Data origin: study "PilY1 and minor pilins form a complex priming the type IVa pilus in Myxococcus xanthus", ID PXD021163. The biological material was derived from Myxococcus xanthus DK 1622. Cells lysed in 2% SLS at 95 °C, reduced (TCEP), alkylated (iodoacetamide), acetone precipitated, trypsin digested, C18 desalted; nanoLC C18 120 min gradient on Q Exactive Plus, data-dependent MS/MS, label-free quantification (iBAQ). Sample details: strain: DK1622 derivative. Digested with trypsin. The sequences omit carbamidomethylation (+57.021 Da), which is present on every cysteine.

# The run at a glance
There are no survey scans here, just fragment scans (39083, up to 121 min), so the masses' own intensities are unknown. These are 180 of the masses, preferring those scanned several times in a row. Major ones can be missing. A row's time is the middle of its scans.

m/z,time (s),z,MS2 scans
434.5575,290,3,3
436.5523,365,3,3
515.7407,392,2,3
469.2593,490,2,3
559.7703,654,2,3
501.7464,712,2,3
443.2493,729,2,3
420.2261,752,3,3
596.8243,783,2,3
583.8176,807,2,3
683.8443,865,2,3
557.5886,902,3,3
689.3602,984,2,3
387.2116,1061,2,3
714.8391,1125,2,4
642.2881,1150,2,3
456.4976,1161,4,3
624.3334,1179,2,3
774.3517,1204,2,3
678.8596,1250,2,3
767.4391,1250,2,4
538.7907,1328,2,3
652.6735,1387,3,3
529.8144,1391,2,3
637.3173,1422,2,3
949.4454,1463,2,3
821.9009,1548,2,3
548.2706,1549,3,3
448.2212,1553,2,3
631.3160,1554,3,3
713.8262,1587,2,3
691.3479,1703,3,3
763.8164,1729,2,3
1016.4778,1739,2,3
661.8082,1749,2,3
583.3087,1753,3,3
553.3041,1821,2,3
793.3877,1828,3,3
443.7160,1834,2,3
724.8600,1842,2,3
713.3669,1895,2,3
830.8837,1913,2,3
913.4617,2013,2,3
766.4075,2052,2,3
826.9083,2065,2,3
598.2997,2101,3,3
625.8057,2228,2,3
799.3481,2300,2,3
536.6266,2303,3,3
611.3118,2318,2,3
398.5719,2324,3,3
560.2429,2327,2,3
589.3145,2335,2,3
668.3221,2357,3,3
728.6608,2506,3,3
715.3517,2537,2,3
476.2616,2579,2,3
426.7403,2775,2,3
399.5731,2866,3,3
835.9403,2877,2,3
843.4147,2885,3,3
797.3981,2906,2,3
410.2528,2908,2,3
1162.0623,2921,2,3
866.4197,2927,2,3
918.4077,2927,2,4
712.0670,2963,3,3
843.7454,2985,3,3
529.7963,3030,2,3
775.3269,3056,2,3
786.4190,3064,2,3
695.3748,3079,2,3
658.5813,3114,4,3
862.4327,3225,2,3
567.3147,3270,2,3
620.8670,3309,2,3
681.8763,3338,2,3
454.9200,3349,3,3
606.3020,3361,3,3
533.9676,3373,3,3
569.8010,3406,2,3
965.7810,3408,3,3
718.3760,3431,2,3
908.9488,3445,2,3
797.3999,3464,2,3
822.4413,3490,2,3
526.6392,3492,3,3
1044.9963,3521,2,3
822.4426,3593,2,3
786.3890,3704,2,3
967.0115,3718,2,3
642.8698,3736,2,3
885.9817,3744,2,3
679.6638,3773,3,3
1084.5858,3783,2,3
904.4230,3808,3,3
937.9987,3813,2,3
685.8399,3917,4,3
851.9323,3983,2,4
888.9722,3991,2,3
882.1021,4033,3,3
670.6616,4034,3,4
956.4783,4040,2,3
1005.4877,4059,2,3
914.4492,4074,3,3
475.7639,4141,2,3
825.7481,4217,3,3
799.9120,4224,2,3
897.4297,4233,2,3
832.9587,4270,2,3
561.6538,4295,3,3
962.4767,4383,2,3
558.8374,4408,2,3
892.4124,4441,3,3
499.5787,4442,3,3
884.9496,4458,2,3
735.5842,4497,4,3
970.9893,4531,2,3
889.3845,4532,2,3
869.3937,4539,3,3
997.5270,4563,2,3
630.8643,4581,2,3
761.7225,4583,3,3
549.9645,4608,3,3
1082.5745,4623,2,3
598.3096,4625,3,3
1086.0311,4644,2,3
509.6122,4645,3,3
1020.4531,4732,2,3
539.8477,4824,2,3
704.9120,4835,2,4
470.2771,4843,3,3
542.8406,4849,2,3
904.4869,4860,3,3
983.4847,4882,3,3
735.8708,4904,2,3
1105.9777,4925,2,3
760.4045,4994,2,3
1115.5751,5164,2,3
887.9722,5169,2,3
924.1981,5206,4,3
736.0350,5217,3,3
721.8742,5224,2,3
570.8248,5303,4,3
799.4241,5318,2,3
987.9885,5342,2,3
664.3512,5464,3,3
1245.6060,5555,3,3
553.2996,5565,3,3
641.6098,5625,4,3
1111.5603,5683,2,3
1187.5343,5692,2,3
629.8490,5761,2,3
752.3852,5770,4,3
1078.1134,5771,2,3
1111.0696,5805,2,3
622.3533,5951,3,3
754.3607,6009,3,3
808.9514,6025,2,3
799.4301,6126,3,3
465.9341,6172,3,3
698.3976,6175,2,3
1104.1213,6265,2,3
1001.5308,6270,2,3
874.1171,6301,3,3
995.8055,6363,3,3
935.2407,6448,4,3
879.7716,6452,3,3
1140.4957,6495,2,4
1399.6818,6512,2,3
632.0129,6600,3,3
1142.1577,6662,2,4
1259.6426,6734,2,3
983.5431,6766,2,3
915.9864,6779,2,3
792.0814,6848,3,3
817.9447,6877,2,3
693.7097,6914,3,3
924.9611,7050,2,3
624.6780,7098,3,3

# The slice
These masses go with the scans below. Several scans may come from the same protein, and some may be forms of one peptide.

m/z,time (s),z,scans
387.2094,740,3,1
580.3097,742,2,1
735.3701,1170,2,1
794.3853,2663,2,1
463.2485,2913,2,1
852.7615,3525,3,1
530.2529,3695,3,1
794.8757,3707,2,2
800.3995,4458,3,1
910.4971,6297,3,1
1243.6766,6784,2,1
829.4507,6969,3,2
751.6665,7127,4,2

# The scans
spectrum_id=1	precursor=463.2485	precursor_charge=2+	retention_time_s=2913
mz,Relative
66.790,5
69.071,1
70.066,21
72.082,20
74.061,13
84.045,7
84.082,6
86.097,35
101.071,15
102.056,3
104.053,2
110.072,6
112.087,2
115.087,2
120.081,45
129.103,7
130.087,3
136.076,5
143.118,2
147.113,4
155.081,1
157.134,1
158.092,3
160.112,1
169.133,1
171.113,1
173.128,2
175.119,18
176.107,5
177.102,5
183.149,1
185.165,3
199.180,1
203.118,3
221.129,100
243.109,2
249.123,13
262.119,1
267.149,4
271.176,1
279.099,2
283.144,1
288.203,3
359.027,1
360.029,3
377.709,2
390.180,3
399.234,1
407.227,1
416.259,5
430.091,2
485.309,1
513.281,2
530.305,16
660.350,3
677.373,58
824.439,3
Suggested sequence: TFFNQLR
Confidence in the match: 0.99
Alternative assignments: n/a
From: Uncharacterized protein (MXAN_2812, Q1D8J4)
Ions assigned:
mz,ion
221.129,a2
677.373,y5
120.081,imm. F
86.097,imm. L/I
175.119,y1
530.305,y4
101.071,imm. Q
249.123,b2
74.061,a1
84.045,imm. Q-NH3
416.259,y3
660.350,y5-NH3
824.439,y6
288.203,y2
158.092,y1-NH3
390.180,int. FNQ
513.281,y4-NH3
112.087,imm. R-NH3
243.109,int. NQ
262.119,int. FN
271.176,y2-NH3
399.234,y3-NH3

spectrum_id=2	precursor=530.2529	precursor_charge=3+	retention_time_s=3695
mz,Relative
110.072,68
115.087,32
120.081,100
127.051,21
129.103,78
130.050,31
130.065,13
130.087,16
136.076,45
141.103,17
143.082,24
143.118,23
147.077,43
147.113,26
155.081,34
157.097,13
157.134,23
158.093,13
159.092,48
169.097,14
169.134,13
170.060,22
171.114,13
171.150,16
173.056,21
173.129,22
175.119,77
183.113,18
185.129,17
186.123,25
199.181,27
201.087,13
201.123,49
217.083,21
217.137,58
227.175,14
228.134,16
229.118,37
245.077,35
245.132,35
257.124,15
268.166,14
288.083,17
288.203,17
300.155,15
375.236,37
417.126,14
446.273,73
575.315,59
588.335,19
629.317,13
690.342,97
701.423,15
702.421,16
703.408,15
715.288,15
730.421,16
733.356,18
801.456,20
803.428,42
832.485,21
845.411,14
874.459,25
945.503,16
Suggested sequence: GN(deam)DEVQAALDEASLR
Confidence in the match: 0.98
Alternative assignments: n/a
From: MotA/TolQ/ExbB proton channel family protein (MXAN_6862, Q1CX94)
Ions assigned:
mz,ion
690.342,y6
175.119,y1
446.273,y4
575.315,y5
803.428,y7
375.236,y3
874.459,y8
173.056,b2
288.083,b3
288.203,y2
945.503,y9
715.288,b7
300.155,int. ALD
417.126,b4
158.093,y1-NH3

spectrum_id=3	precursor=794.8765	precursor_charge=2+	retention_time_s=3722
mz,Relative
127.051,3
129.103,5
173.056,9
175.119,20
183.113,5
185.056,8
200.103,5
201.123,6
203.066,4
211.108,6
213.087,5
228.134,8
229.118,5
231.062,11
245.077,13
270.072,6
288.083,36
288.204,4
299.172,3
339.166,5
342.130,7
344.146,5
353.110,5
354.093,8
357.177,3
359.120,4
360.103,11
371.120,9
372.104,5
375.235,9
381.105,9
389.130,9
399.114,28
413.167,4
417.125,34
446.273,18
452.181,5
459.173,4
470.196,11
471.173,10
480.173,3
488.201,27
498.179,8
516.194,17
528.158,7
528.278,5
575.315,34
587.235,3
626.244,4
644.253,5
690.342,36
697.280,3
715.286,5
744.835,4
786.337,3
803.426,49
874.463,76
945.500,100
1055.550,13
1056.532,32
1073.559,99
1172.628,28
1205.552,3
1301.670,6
The same neutral mass as scan 2, at another charge and at about the same time. The peaks in common include scan 2's y2, y3, y4, y5, y6, y7, y8 and y9.
Suggested sequence: GN(deam)DEVQAALDEASLR
Confidence in the match: 0.98
Alternative assignments: n/a
From: MotA/TolQ/ExbB proton channel family protein (MXAN_6862, Q1CX94)
Ions assigned:
mz,ion
945.500,y9
1073.559,y10
874.463,y8
803.426,y7
690.342,y6
288.083,b3
417.125,b4
575.315,y5
1056.532,y10-NH3
399.114,b4-H2O
1172.628,y11
488.201,a5
175.119,y1
446.273,y4
516.194,b5
245.077,int. DE
1055.550,y10-H2O
231.062,int. N(deam)D
360.103,int. N(deam)DE
375.235,y3
173.056,b2
389.130,a4
498.179,b5-H2O
228.134,int. VQ
1301.670,y12
270.072,b3-H2O
201.123,int. SL
211.108,int. EV-H2O
344.146,int. DEV
644.253,b6
715.286,b7
229.118,int. EV
528.278,y10-H2O^2
339.166,int. EVQ-H2O
183.113,int. SL-H2O
200.103,int. QA
288.204,y2
203.066,int. N(deam)D-CO
459.173,int. N(deam)DEV
626.244,b6-H2O
357.177,int. EVQ
299.172,int. VQA
697.280,b7-H2O

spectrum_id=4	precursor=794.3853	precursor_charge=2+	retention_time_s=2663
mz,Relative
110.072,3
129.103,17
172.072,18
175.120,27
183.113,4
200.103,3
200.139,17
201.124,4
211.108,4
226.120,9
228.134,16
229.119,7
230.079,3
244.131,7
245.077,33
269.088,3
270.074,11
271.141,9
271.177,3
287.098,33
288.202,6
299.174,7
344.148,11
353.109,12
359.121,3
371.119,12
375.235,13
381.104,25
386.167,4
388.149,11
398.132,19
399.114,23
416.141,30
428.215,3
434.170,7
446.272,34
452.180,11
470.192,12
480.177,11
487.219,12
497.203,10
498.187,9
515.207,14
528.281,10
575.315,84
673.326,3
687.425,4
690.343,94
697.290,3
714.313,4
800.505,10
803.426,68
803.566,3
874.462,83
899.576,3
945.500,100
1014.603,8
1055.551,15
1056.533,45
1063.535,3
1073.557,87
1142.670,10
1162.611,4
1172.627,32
Against scan 2, this peptide measures about 0.98 Da lighter. The peaks in common include that scan's y2, y3, y4, y5, y6, y7, y8 and y9. Shifted by that mass: that scan's b2 to 172.072, b3 to 287.098, b4 to 416.141.
Suggested sequence: GNDEVQAALDEASLR
Confidence in the match: 0.99
Alternative assignments: n/a
From: MotA/TolQ/ExbB proton channel family protein (MXAN_6862, Q1CX94)
Ions assigned:
mz,ion
945.500,y9
690.343,y6
1073.557,y10
575.315,y5
874.462,y8
803.426,y7
1056.533,y10-NH3
446.272,y4
245.077,int. DE
287.098,b3
1172.627,y11
416.141,b4
175.120,y1
399.114,b4-NH3
398.132,b4-H2O
172.072,b2
200.139,int. VQ-CO
228.134,int. VQ
1055.551,y10-H2O
515.207,b5
375.235,y3
344.148,int. DEV
388.149,a4
270.074,b3-NH3
528.281,y10-H2O^2
497.203,b5-H2O
498.187,b5-NH3
271.141,int. QAA
229.119,int. EV
299.174,int. VQA
288.202,y2
201.124,int. SL
211.108,int. EV-H2O
183.113,int. SL-H2O
359.121,int. NDE
428.215,int. EVQA
200.103,int. QA
271.177,y2-NH3
269.088,b3-H2O
230.079,int. ND

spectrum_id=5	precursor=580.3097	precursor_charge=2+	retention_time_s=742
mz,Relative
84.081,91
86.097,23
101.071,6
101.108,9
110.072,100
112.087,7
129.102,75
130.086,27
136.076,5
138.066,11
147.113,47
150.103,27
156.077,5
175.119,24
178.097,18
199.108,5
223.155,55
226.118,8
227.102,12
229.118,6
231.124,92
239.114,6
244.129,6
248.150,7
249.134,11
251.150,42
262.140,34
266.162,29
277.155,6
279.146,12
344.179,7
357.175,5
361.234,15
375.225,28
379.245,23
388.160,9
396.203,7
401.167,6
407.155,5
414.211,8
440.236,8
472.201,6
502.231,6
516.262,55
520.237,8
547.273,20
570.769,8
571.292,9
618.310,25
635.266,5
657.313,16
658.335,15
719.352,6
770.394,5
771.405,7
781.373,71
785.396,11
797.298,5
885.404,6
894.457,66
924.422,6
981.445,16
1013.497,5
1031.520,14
Suggested sequence: KHIYAGDLDK
Confidence in the match: 0.99
Alternative assignments: n/a
From: MotA/TolQ/ExbB proton channel family protein (MXAN_6862, Q1CX94)
Ions assigned:
mz,ion
110.072,imm. H
84.081,imm. K-NH3
129.102,y1-H2O
781.373,y7
894.457,y8
223.155,int. HI-CO
516.262,y9^2
147.113,y1
251.150,int. HI
262.140,y2
266.162,b2
375.225,y3
130.086,y1-NH3
618.310,y6
379.245,b3
86.097,imm. L/I
547.273,y5
361.234,b3-H2O
1031.520,y9
249.134,b2-NH3
785.396,b7
101.108,a1
414.211,int. HIY
248.150,b2-H2O
229.118,int. DL
244.129,y2-H2O
277.155,int. IY
401.167,int. GDLD
136.076,imm. Y
1013.497,b9
407.155,int. YAGD
357.175,int. AGDL

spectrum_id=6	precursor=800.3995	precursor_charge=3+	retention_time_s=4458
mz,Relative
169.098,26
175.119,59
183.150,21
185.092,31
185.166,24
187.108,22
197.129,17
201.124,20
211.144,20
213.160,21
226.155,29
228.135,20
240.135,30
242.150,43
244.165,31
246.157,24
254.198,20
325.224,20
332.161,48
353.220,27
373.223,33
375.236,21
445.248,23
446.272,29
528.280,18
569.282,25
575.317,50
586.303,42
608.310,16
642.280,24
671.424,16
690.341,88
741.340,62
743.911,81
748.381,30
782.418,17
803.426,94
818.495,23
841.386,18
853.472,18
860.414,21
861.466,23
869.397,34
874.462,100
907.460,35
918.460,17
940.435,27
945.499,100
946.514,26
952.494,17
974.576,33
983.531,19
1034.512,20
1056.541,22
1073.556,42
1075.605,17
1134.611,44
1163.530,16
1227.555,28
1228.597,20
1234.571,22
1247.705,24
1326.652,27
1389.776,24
Against scan 3, this peptide measures about 810.44 Da heavier. Shared peaks include scan 3's y3, y4, y5, y6, y7, y8, y9 and y10. Moved by the same mass: that scan's b4 to 1227.555 (b12 here), b5 to 1326.652 (b13 here).
Suggested sequence: AGLMNVPKGN(deam)DEVQAALDEASLR
Confidence in the match: 0.80
Alternative assignments: n/a
From: MotA/TolQ/ExbB proton channel family protein (MXAN_6862, Q1CX94), if the peptide is right
Ions assigned:
mz,ion
874.462,y8
945.499,y9
803.426,y7
690.341,y6
175.119,y1
575.317,y5
242.150,b3
1073.556,y10
586.303,b6
907.460,y17^2
226.155,int. PK
446.272,y4
1227.555,b12
1326.652,b13
569.282,b6-NH3
1056.541,y10-NH3
375.236,y3
201.124,int. SL
228.135,int. VQ
325.224,int. VPK
528.280,y10-H2O^2
197.129,int. VP

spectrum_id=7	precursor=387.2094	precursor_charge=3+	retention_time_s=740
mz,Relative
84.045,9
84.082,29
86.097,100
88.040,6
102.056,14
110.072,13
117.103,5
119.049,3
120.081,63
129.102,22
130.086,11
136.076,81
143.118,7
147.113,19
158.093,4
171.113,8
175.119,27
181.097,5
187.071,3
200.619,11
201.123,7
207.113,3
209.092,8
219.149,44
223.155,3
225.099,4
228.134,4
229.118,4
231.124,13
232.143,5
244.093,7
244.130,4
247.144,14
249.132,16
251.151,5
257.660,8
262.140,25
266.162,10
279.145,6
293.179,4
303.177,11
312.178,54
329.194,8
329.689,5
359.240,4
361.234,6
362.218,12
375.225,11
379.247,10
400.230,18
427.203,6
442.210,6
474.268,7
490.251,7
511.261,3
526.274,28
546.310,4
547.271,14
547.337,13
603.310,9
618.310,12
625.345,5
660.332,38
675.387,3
Same neutral mass as scan 5, at another charge and at about the same time. Shared peaks include scan 5's b2, b3, y1, y2, y3, y5 and y6.
Suggested sequence: KHIYAGDLDK
Confidence in the match: 0.99
Alternative assignments: n/a
From: MotA/TolQ/ExbB proton channel family protein (MXAN_6862, Q1CX94)
Ions assigned:
mz,ion
86.097,imm. L/I
136.076,imm. Y
84.082,imm. K-NH3
262.140,y2
129.102,y1-H2O
147.113,y1
249.132,b2-NH3
547.271,y5
110.072,imm. H
618.310,y6
362.218,b3-NH3
130.086,y1-NH3
375.225,y3
266.162,b2
379.247,b3
490.251,y4
244.093,int. AGD
361.234,b3-H2O
88.040,imm. D
244.130,y2-H2O

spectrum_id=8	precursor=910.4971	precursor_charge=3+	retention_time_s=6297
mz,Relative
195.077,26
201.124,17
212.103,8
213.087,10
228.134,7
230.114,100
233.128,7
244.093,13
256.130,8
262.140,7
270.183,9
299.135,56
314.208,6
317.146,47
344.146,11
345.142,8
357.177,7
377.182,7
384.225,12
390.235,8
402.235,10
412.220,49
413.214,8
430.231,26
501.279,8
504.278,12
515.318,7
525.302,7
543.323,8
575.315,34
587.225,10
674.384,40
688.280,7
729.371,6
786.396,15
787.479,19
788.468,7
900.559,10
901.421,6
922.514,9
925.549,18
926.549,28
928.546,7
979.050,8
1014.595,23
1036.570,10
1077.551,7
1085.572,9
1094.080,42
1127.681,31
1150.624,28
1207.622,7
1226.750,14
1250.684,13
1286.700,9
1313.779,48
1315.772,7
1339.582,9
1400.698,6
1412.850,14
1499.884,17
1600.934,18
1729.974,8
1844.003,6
Suggested sequence: TQSLIN(deam)DINETSVSVLNLIVANKDK
Confidence in the match: 0.90
Alternative assignments: n/a
From: MotA/TolQ/ExbB proton channel family protein (MXAN_6862, Q1CX94)
Ions assigned:
mz,ion
230.114,b2
299.135,b3-H2O
412.220,b4-H2O
1313.779,y12
317.146,b3
1094.080,y20^2
674.384,y6
575.315,y5
1127.681,y10
1150.624,y21^2
430.231,b4
1014.595,y9
787.479,y7
1600.934,y15
1499.884,y14
201.124,int. SL
1226.750,y11
1412.850,y13
244.093,int. NE
1250.684,y23^2
504.278,y4
344.146,int. IN(deam)D
900.559,y8
402.235,a4
213.087,b2-NH3
1036.570,y19^2
1085.572,y20-NH3^2
922.514,y17^2
979.050,y18^2
345.142,int. NET
390.235,y3
1729.974,y16
212.103,b2-H2O
228.134,int. IN
262.140,y2
525.302,b5-H2O
357.177,int. INE
1844.003,y17
314.208,int. SLI

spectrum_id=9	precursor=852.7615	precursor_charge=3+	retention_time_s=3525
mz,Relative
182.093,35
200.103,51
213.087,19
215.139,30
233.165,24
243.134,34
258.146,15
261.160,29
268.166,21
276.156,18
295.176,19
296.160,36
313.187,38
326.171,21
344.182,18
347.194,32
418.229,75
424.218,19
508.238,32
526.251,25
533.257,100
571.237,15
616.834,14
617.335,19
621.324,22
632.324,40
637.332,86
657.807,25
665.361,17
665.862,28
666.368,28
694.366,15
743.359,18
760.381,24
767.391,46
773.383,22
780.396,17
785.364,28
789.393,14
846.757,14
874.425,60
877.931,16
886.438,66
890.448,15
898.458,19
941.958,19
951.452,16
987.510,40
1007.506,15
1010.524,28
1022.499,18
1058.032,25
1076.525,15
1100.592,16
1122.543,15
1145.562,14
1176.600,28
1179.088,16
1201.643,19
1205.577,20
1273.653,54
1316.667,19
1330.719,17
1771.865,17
Suggested sequence: unidentified

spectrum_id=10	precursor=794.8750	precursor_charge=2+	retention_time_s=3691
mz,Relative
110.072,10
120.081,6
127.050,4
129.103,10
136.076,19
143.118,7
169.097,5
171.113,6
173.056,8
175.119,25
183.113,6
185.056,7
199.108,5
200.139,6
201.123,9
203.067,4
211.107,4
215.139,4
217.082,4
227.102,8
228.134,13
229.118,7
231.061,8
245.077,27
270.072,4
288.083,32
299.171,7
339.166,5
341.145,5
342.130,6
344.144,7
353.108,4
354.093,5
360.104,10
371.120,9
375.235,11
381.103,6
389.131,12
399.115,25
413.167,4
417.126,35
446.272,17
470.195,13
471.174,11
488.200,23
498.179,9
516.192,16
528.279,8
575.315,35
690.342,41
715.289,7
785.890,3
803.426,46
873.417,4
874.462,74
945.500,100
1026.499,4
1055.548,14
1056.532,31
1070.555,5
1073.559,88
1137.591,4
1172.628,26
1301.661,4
The same neutral mass as scan 2, at another charge and at about the same time. The peaks in common include that scan's y1, y3, y4, y5, y6, y7, y8 and y9.
Suggested sequence: GN(deam)DEVQAALDEASLR
Confidence in the match: 0.98
Alternative assignments: n/a
From: MotA/TolQ/ExbB proton channel family protein (MXAN_6862, Q1CX94)
Ions assigned:
mz,ion
945.500,y9
1073.559,y10
874.462,y8
803.426,y7
690.342,y6
417.126,b4
575.315,y5
288.083,b3
1056.532,y10-NH3
245.077,int. DE
1172.628,y11
175.119,y1
399.115,b4-H2O
488.200,a5
446.272,y4
516.192,b5
1055.548,y10-H2O
228.134,int. VQ
389.131,a4
375.235,y3
360.104,int. N(deam)DE
498.179,b5-H2O
201.123,int. SL
173.056,b2
231.061,int. N(deam)D
528.279,y10-H2O^2
229.118,int. EV
344.144,int. DEV
299.171,int. VQA
715.289,b7
200.139,int. VQ-CO
183.113,int. SL-H2O
270.072,b3-H2O
211.107,int. EV-H2O
1301.661,y12
217.082,int. DE-CO
203.067,int. N(deam)D-CO

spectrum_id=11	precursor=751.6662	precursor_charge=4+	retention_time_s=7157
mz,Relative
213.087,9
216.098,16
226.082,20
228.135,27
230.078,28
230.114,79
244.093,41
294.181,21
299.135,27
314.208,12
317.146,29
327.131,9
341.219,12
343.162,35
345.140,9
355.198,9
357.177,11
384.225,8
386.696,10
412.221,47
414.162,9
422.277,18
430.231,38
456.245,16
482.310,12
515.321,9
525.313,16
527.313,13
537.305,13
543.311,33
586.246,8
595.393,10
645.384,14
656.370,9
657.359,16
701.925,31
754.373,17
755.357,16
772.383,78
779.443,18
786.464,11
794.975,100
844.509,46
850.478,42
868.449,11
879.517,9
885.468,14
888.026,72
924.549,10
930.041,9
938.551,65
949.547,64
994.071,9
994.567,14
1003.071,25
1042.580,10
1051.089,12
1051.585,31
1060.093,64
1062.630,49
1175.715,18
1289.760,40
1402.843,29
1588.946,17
Relative to scan 8, this peptide measures about 274.17 Da heavier. The peaks in common include scan 8's b2, b3 and b4.
Suggested sequence: TQSLINDINETSVSVLNLIVANKDKFK
Confidence in the match: 0.99
Alternative assignments: n/a
From: MotA/TolQ/ExbB proton channel family protein (MXAN_6862, Q1CX94)
Ions assigned:
mz,ion
794.975,y14^2
230.114,b2
772.383,b7
888.026,y16^2
938.551,y17^2
1060.093,y19^2
949.547,y8
1062.630,y9
412.221,b4-H2O
844.509,y15^2
850.478,y7
244.093,int. NE
1289.760,y11
430.231,b4
343.162,int. IND
543.311,b5
701.925,y12^2
1051.585,y19-NH3^2
1402.843,y12
317.146,b3
230.078,int. ND
228.135,int. IN
299.135,b3-H2O
1003.071,y18^2
294.181,y2
226.082,int. NE-H2O
422.277,y3
779.443,y6
1175.715,y10
754.373,b7-H2O
1588.946,y14
216.098,int. QS
755.357,b7-NH3
456.245,int. LIND
657.359,b6
885.468,b8
645.384,y11^2
994.567,y18-NH3^2
537.305,y4
1051.089,y19-H2O^2
341.219,int. LIN
314.208,int. SLI
786.464,y14-NH3^2
868.449,b8-NH3
357.177,int. INE
327.131,int. NET-H2O
994.071,y18-H2O^2
930.041,y17-NH3^2
879.517,y16-NH3^2
515.321,a5
345.140,int. NET
213.087,b2-NH3

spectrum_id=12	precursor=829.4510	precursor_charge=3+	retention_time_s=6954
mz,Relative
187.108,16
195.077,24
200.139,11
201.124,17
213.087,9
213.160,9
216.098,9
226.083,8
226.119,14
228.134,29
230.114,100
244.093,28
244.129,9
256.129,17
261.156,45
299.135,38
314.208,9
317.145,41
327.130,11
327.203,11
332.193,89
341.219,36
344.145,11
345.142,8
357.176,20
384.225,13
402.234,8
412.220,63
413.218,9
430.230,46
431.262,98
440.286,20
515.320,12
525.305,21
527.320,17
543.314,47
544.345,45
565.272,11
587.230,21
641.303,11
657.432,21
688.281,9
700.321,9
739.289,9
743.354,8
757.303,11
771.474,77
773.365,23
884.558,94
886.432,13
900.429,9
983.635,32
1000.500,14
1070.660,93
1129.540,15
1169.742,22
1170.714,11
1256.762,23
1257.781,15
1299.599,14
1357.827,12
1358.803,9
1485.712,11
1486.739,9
Against scan 8, this peptide measures about 243.14 Da lighter. Shared peaks include scan 8's b2, b3 and b4. Shifted by that mass: scan 8's y7 to 544.345 (y5 here), y8 to 657.432 (y6 here), y9 to 771.474 (y7 here), y10 to 884.558 (y8 here), y12 to 1070.660 (y10 here).
Suggested sequence: TQSLIN(deam)DINETSVSVLNLIVANK
Confidence in the match: 0.85
Alternative assignments: TQSLINDIN(deam)ETSVSVLNLIVANK, 0.05
The peaks do not settle the modification site.
From: MotA/TolQ/ExbB proton channel family protein (MXAN_6862, Q1CX94)
Ions assigned for the first candidate:
mz,ion
230.114,b2
431.262,y4
884.558,y8
1070.660,y10
332.193,y3
771.474,y7
412.220,b4-H2O
543.314,b5
430.230,b4
261.156,y2
544.345,y5
317.145,b3
299.135,b3-H2O
341.219,int. LNL
983.635,y9
228.134,int. IN
244.093,int. NE
773.365,b7
1256.762,y12
657.432,y6
525.305,b5-H2O
440.286,int. VLNL
357.176,int. INE
201.124,int. SL
527.320,y5-NH3
187.108,int. SV
1129.540,b10
1299.599,b12-H2O
1000.500,b9
515.320,a5
1485.712,b14-H2O
344.145,int. IN(deam)D
200.139,int. IN-CO
327.203,int. VLN
327.130,int. NET-H2O
213.160,int. VL
244.129,y2-NH3
314.208,int. SLI
213.087,b2-NH3
216.098,int. QS
402.234,a4
345.142,int. NET
226.083,int. NE-H2O

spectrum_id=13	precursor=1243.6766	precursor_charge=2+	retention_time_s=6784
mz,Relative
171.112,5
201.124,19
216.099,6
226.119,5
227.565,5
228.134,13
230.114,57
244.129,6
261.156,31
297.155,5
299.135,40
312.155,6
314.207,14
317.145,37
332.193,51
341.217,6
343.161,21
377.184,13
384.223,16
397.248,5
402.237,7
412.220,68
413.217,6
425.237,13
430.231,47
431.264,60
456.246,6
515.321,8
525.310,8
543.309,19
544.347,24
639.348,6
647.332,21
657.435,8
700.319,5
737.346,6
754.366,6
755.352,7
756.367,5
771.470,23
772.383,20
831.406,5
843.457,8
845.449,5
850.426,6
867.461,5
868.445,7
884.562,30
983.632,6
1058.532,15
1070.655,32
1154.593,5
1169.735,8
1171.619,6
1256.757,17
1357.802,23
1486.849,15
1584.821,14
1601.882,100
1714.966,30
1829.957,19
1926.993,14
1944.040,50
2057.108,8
Same neutral mass as scan 12, in a different charge state, but 3 min earlier. A modification may sit on another residue here, which would move the fragments between the two sites. The peaks in common include that scan's y4, y5, y6, y7, y8, y9, y10 and y12.
Suggested sequence: TQSLINDIN(deam)ETSVSVLNLIVANK
Confidence in the match: 0.99
Alternative assignments: n/a
From: MotA/TolQ/ExbB proton channel family protein (MXAN_6862, Q1CX94)
Ions assigned:
mz,ion
1601.882,y15
412.220,b4-H2O
431.264,y4
230.114,b2
332.193,y3
1944.040,y18
430.231,b4
299.135,b3-H2O
317.145,b3
1070.655,y10
261.156,y2
884.562,y8
1714.966,y16
544.347,y5
1357.802,y13
771.470,y7
343.161,int. IND
772.383,b7
201.124,int. SL
543.309,b5
1829.957,y17
1256.757,y12
1486.849,y14
1584.821,y15-NH3
314.207,int. SLI
1926.993,y18-NH3
228.134,int. IN
1169.735,y11
657.435,y6
515.321,a5
2057.108,y19
525.310,b5-H2O
755.352,b7-NH3
402.237,a4
868.445,b8-NH3
244.129,y2-NH3
456.246,int. LIND
216.099,int. QS
639.348,b6-H2O
983.632,y9
754.366,b7-H2O
341.217,int. LIN
867.461,b8-H2O
171.112,int. VA

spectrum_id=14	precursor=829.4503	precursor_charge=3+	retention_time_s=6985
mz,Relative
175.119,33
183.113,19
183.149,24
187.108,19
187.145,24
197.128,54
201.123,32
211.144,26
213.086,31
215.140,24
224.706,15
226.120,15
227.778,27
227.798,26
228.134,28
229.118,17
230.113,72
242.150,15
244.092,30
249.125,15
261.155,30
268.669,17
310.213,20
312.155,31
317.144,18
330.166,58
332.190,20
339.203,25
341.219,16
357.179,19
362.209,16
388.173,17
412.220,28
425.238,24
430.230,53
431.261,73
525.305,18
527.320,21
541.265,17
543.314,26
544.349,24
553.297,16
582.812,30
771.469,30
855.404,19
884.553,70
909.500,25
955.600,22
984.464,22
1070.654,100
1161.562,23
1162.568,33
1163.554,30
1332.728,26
Same precursor as scan 12. A modification may sit on another residue here, which would move the fragments between the two sites. Recurring here: scan 12's b5, y2, y3, y4, y5, y7, y8 and y10.
Suggested sequence: TQSLINDIN(deam)ETSVSVLNLIVANK
Confidence in the match: 0.50
Alternative assignments: TQSLIN(deam)DINETSVSVLNLIVANK, 0.35
From: MotA/TolQ/ExbB proton channel family protein (MXAN_6862, Q1CX94)
Ions assigned for the first candidate:
mz,ion
1070.654,y10
431.261,y4
230.113,b2
884.553,y8
430.230,b4
213.086,b2-NH3
261.155,y2
771.469,y7
412.220,b4-H2O
543.314,b5
544.349,y5
527.320,y5-NH3
332.190,y3
525.305,b5-H2O
317.144,b3
341.219,int. LIN

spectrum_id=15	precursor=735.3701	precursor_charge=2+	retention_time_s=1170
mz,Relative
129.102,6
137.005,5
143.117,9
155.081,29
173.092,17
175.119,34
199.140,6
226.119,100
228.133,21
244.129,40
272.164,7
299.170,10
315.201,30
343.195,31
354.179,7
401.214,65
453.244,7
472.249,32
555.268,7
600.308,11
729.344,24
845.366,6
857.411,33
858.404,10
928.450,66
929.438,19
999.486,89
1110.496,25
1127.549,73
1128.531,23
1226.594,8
Suggested sequence: ATAVQAAQEQAPER
Confidence in the match: 0.99
Alternative assignments: n/a
From: Uncharacterized protein (MXAN_2812, Q1D8J4)
Ions assigned:
mz,ion
226.119,b3-H2O
999.486,y9
1127.549,y10
928.450,y8
401.214,y3
244.129,b3
175.119,y1
857.411,y7
472.249,y4
343.195,b4
315.201,a4
155.081,b2-H2O
1110.496,y10-NH3
729.344,y6
228.133,int. VQ
173.092,b2
600.308,y5
299.170,int. AVQ
1226.594,y11
453.244,b5-H2O
555.268,y10-H2O^2

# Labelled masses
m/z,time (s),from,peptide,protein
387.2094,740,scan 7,KHIYAGDLDK,MotA/TolQ/ExbB proton channel family protein (Q1CX94)
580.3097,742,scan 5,KHIYAGDLDK,MotA/TolQ/ExbB proton channel family protein (Q1CX94)
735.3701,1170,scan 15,ATAVQAAQEQAPER,Uncharacterized protein (Q1D8J4)
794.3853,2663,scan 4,GNDEVQAALDEASLR,MotA/TolQ/ExbB proton channel family protein (Q1CX94)
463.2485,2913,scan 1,TFFNQLR,Uncharacterized protein (Q1D8J4)
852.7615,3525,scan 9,unassigned,-
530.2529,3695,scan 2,GN(deam)DEVQAALDEASLR,MotA/TolQ/ExbB proton channel family protein (Q1CX94)
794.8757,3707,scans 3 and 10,GN(deam)DEVQAALDEASLR,MotA/TolQ/ExbB proton channel family protein (Q1CX94)
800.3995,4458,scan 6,AGLMNVPKGN(deam)DEVQAALDEASLR (uncertain),"MotA/TolQ/ExbB proton channel family protein (Q1CX94), if the peptide is right"
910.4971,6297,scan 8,TQSLIN(deam)DINETSVSVLNLIVANKDK,MotA/TolQ/ExbB proton channel family protein (Q1CX94)
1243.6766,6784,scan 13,TQSLINDIN(deam)ETSVSVLNLIVANK,MotA/TolQ/ExbB proton channel family protein (Q1CX94)
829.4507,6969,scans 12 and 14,TQSLIN(deam)DINETSVSVLNLIVANK (site uncertain),MotA/TolQ/ExbB proton channel family protein (Q1CX94)
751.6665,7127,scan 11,TQSLINDINETSVSVLNLIVANKDKFK,MotA/TolQ/ExbB proton channel family protein (Q1CX94)

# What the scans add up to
- Scans 1 and 15: 2 peptides of Uncharacterized protein (MXAN_2812, Q1D8J4). These scans cover residues 38-44 and 74-87 of its 91 residues.
- Scans 2, 3, 4, 5, 7, 8, 10, 11, 12, 13 and 14: 5 peptides of MotA/TolQ/ExbB proton channel family protein (MXAN_6862, Q1CX94). These scans cover residues 75-84, 111-125 and 207-233 of its 245 residues. Scan 6 may belong here too.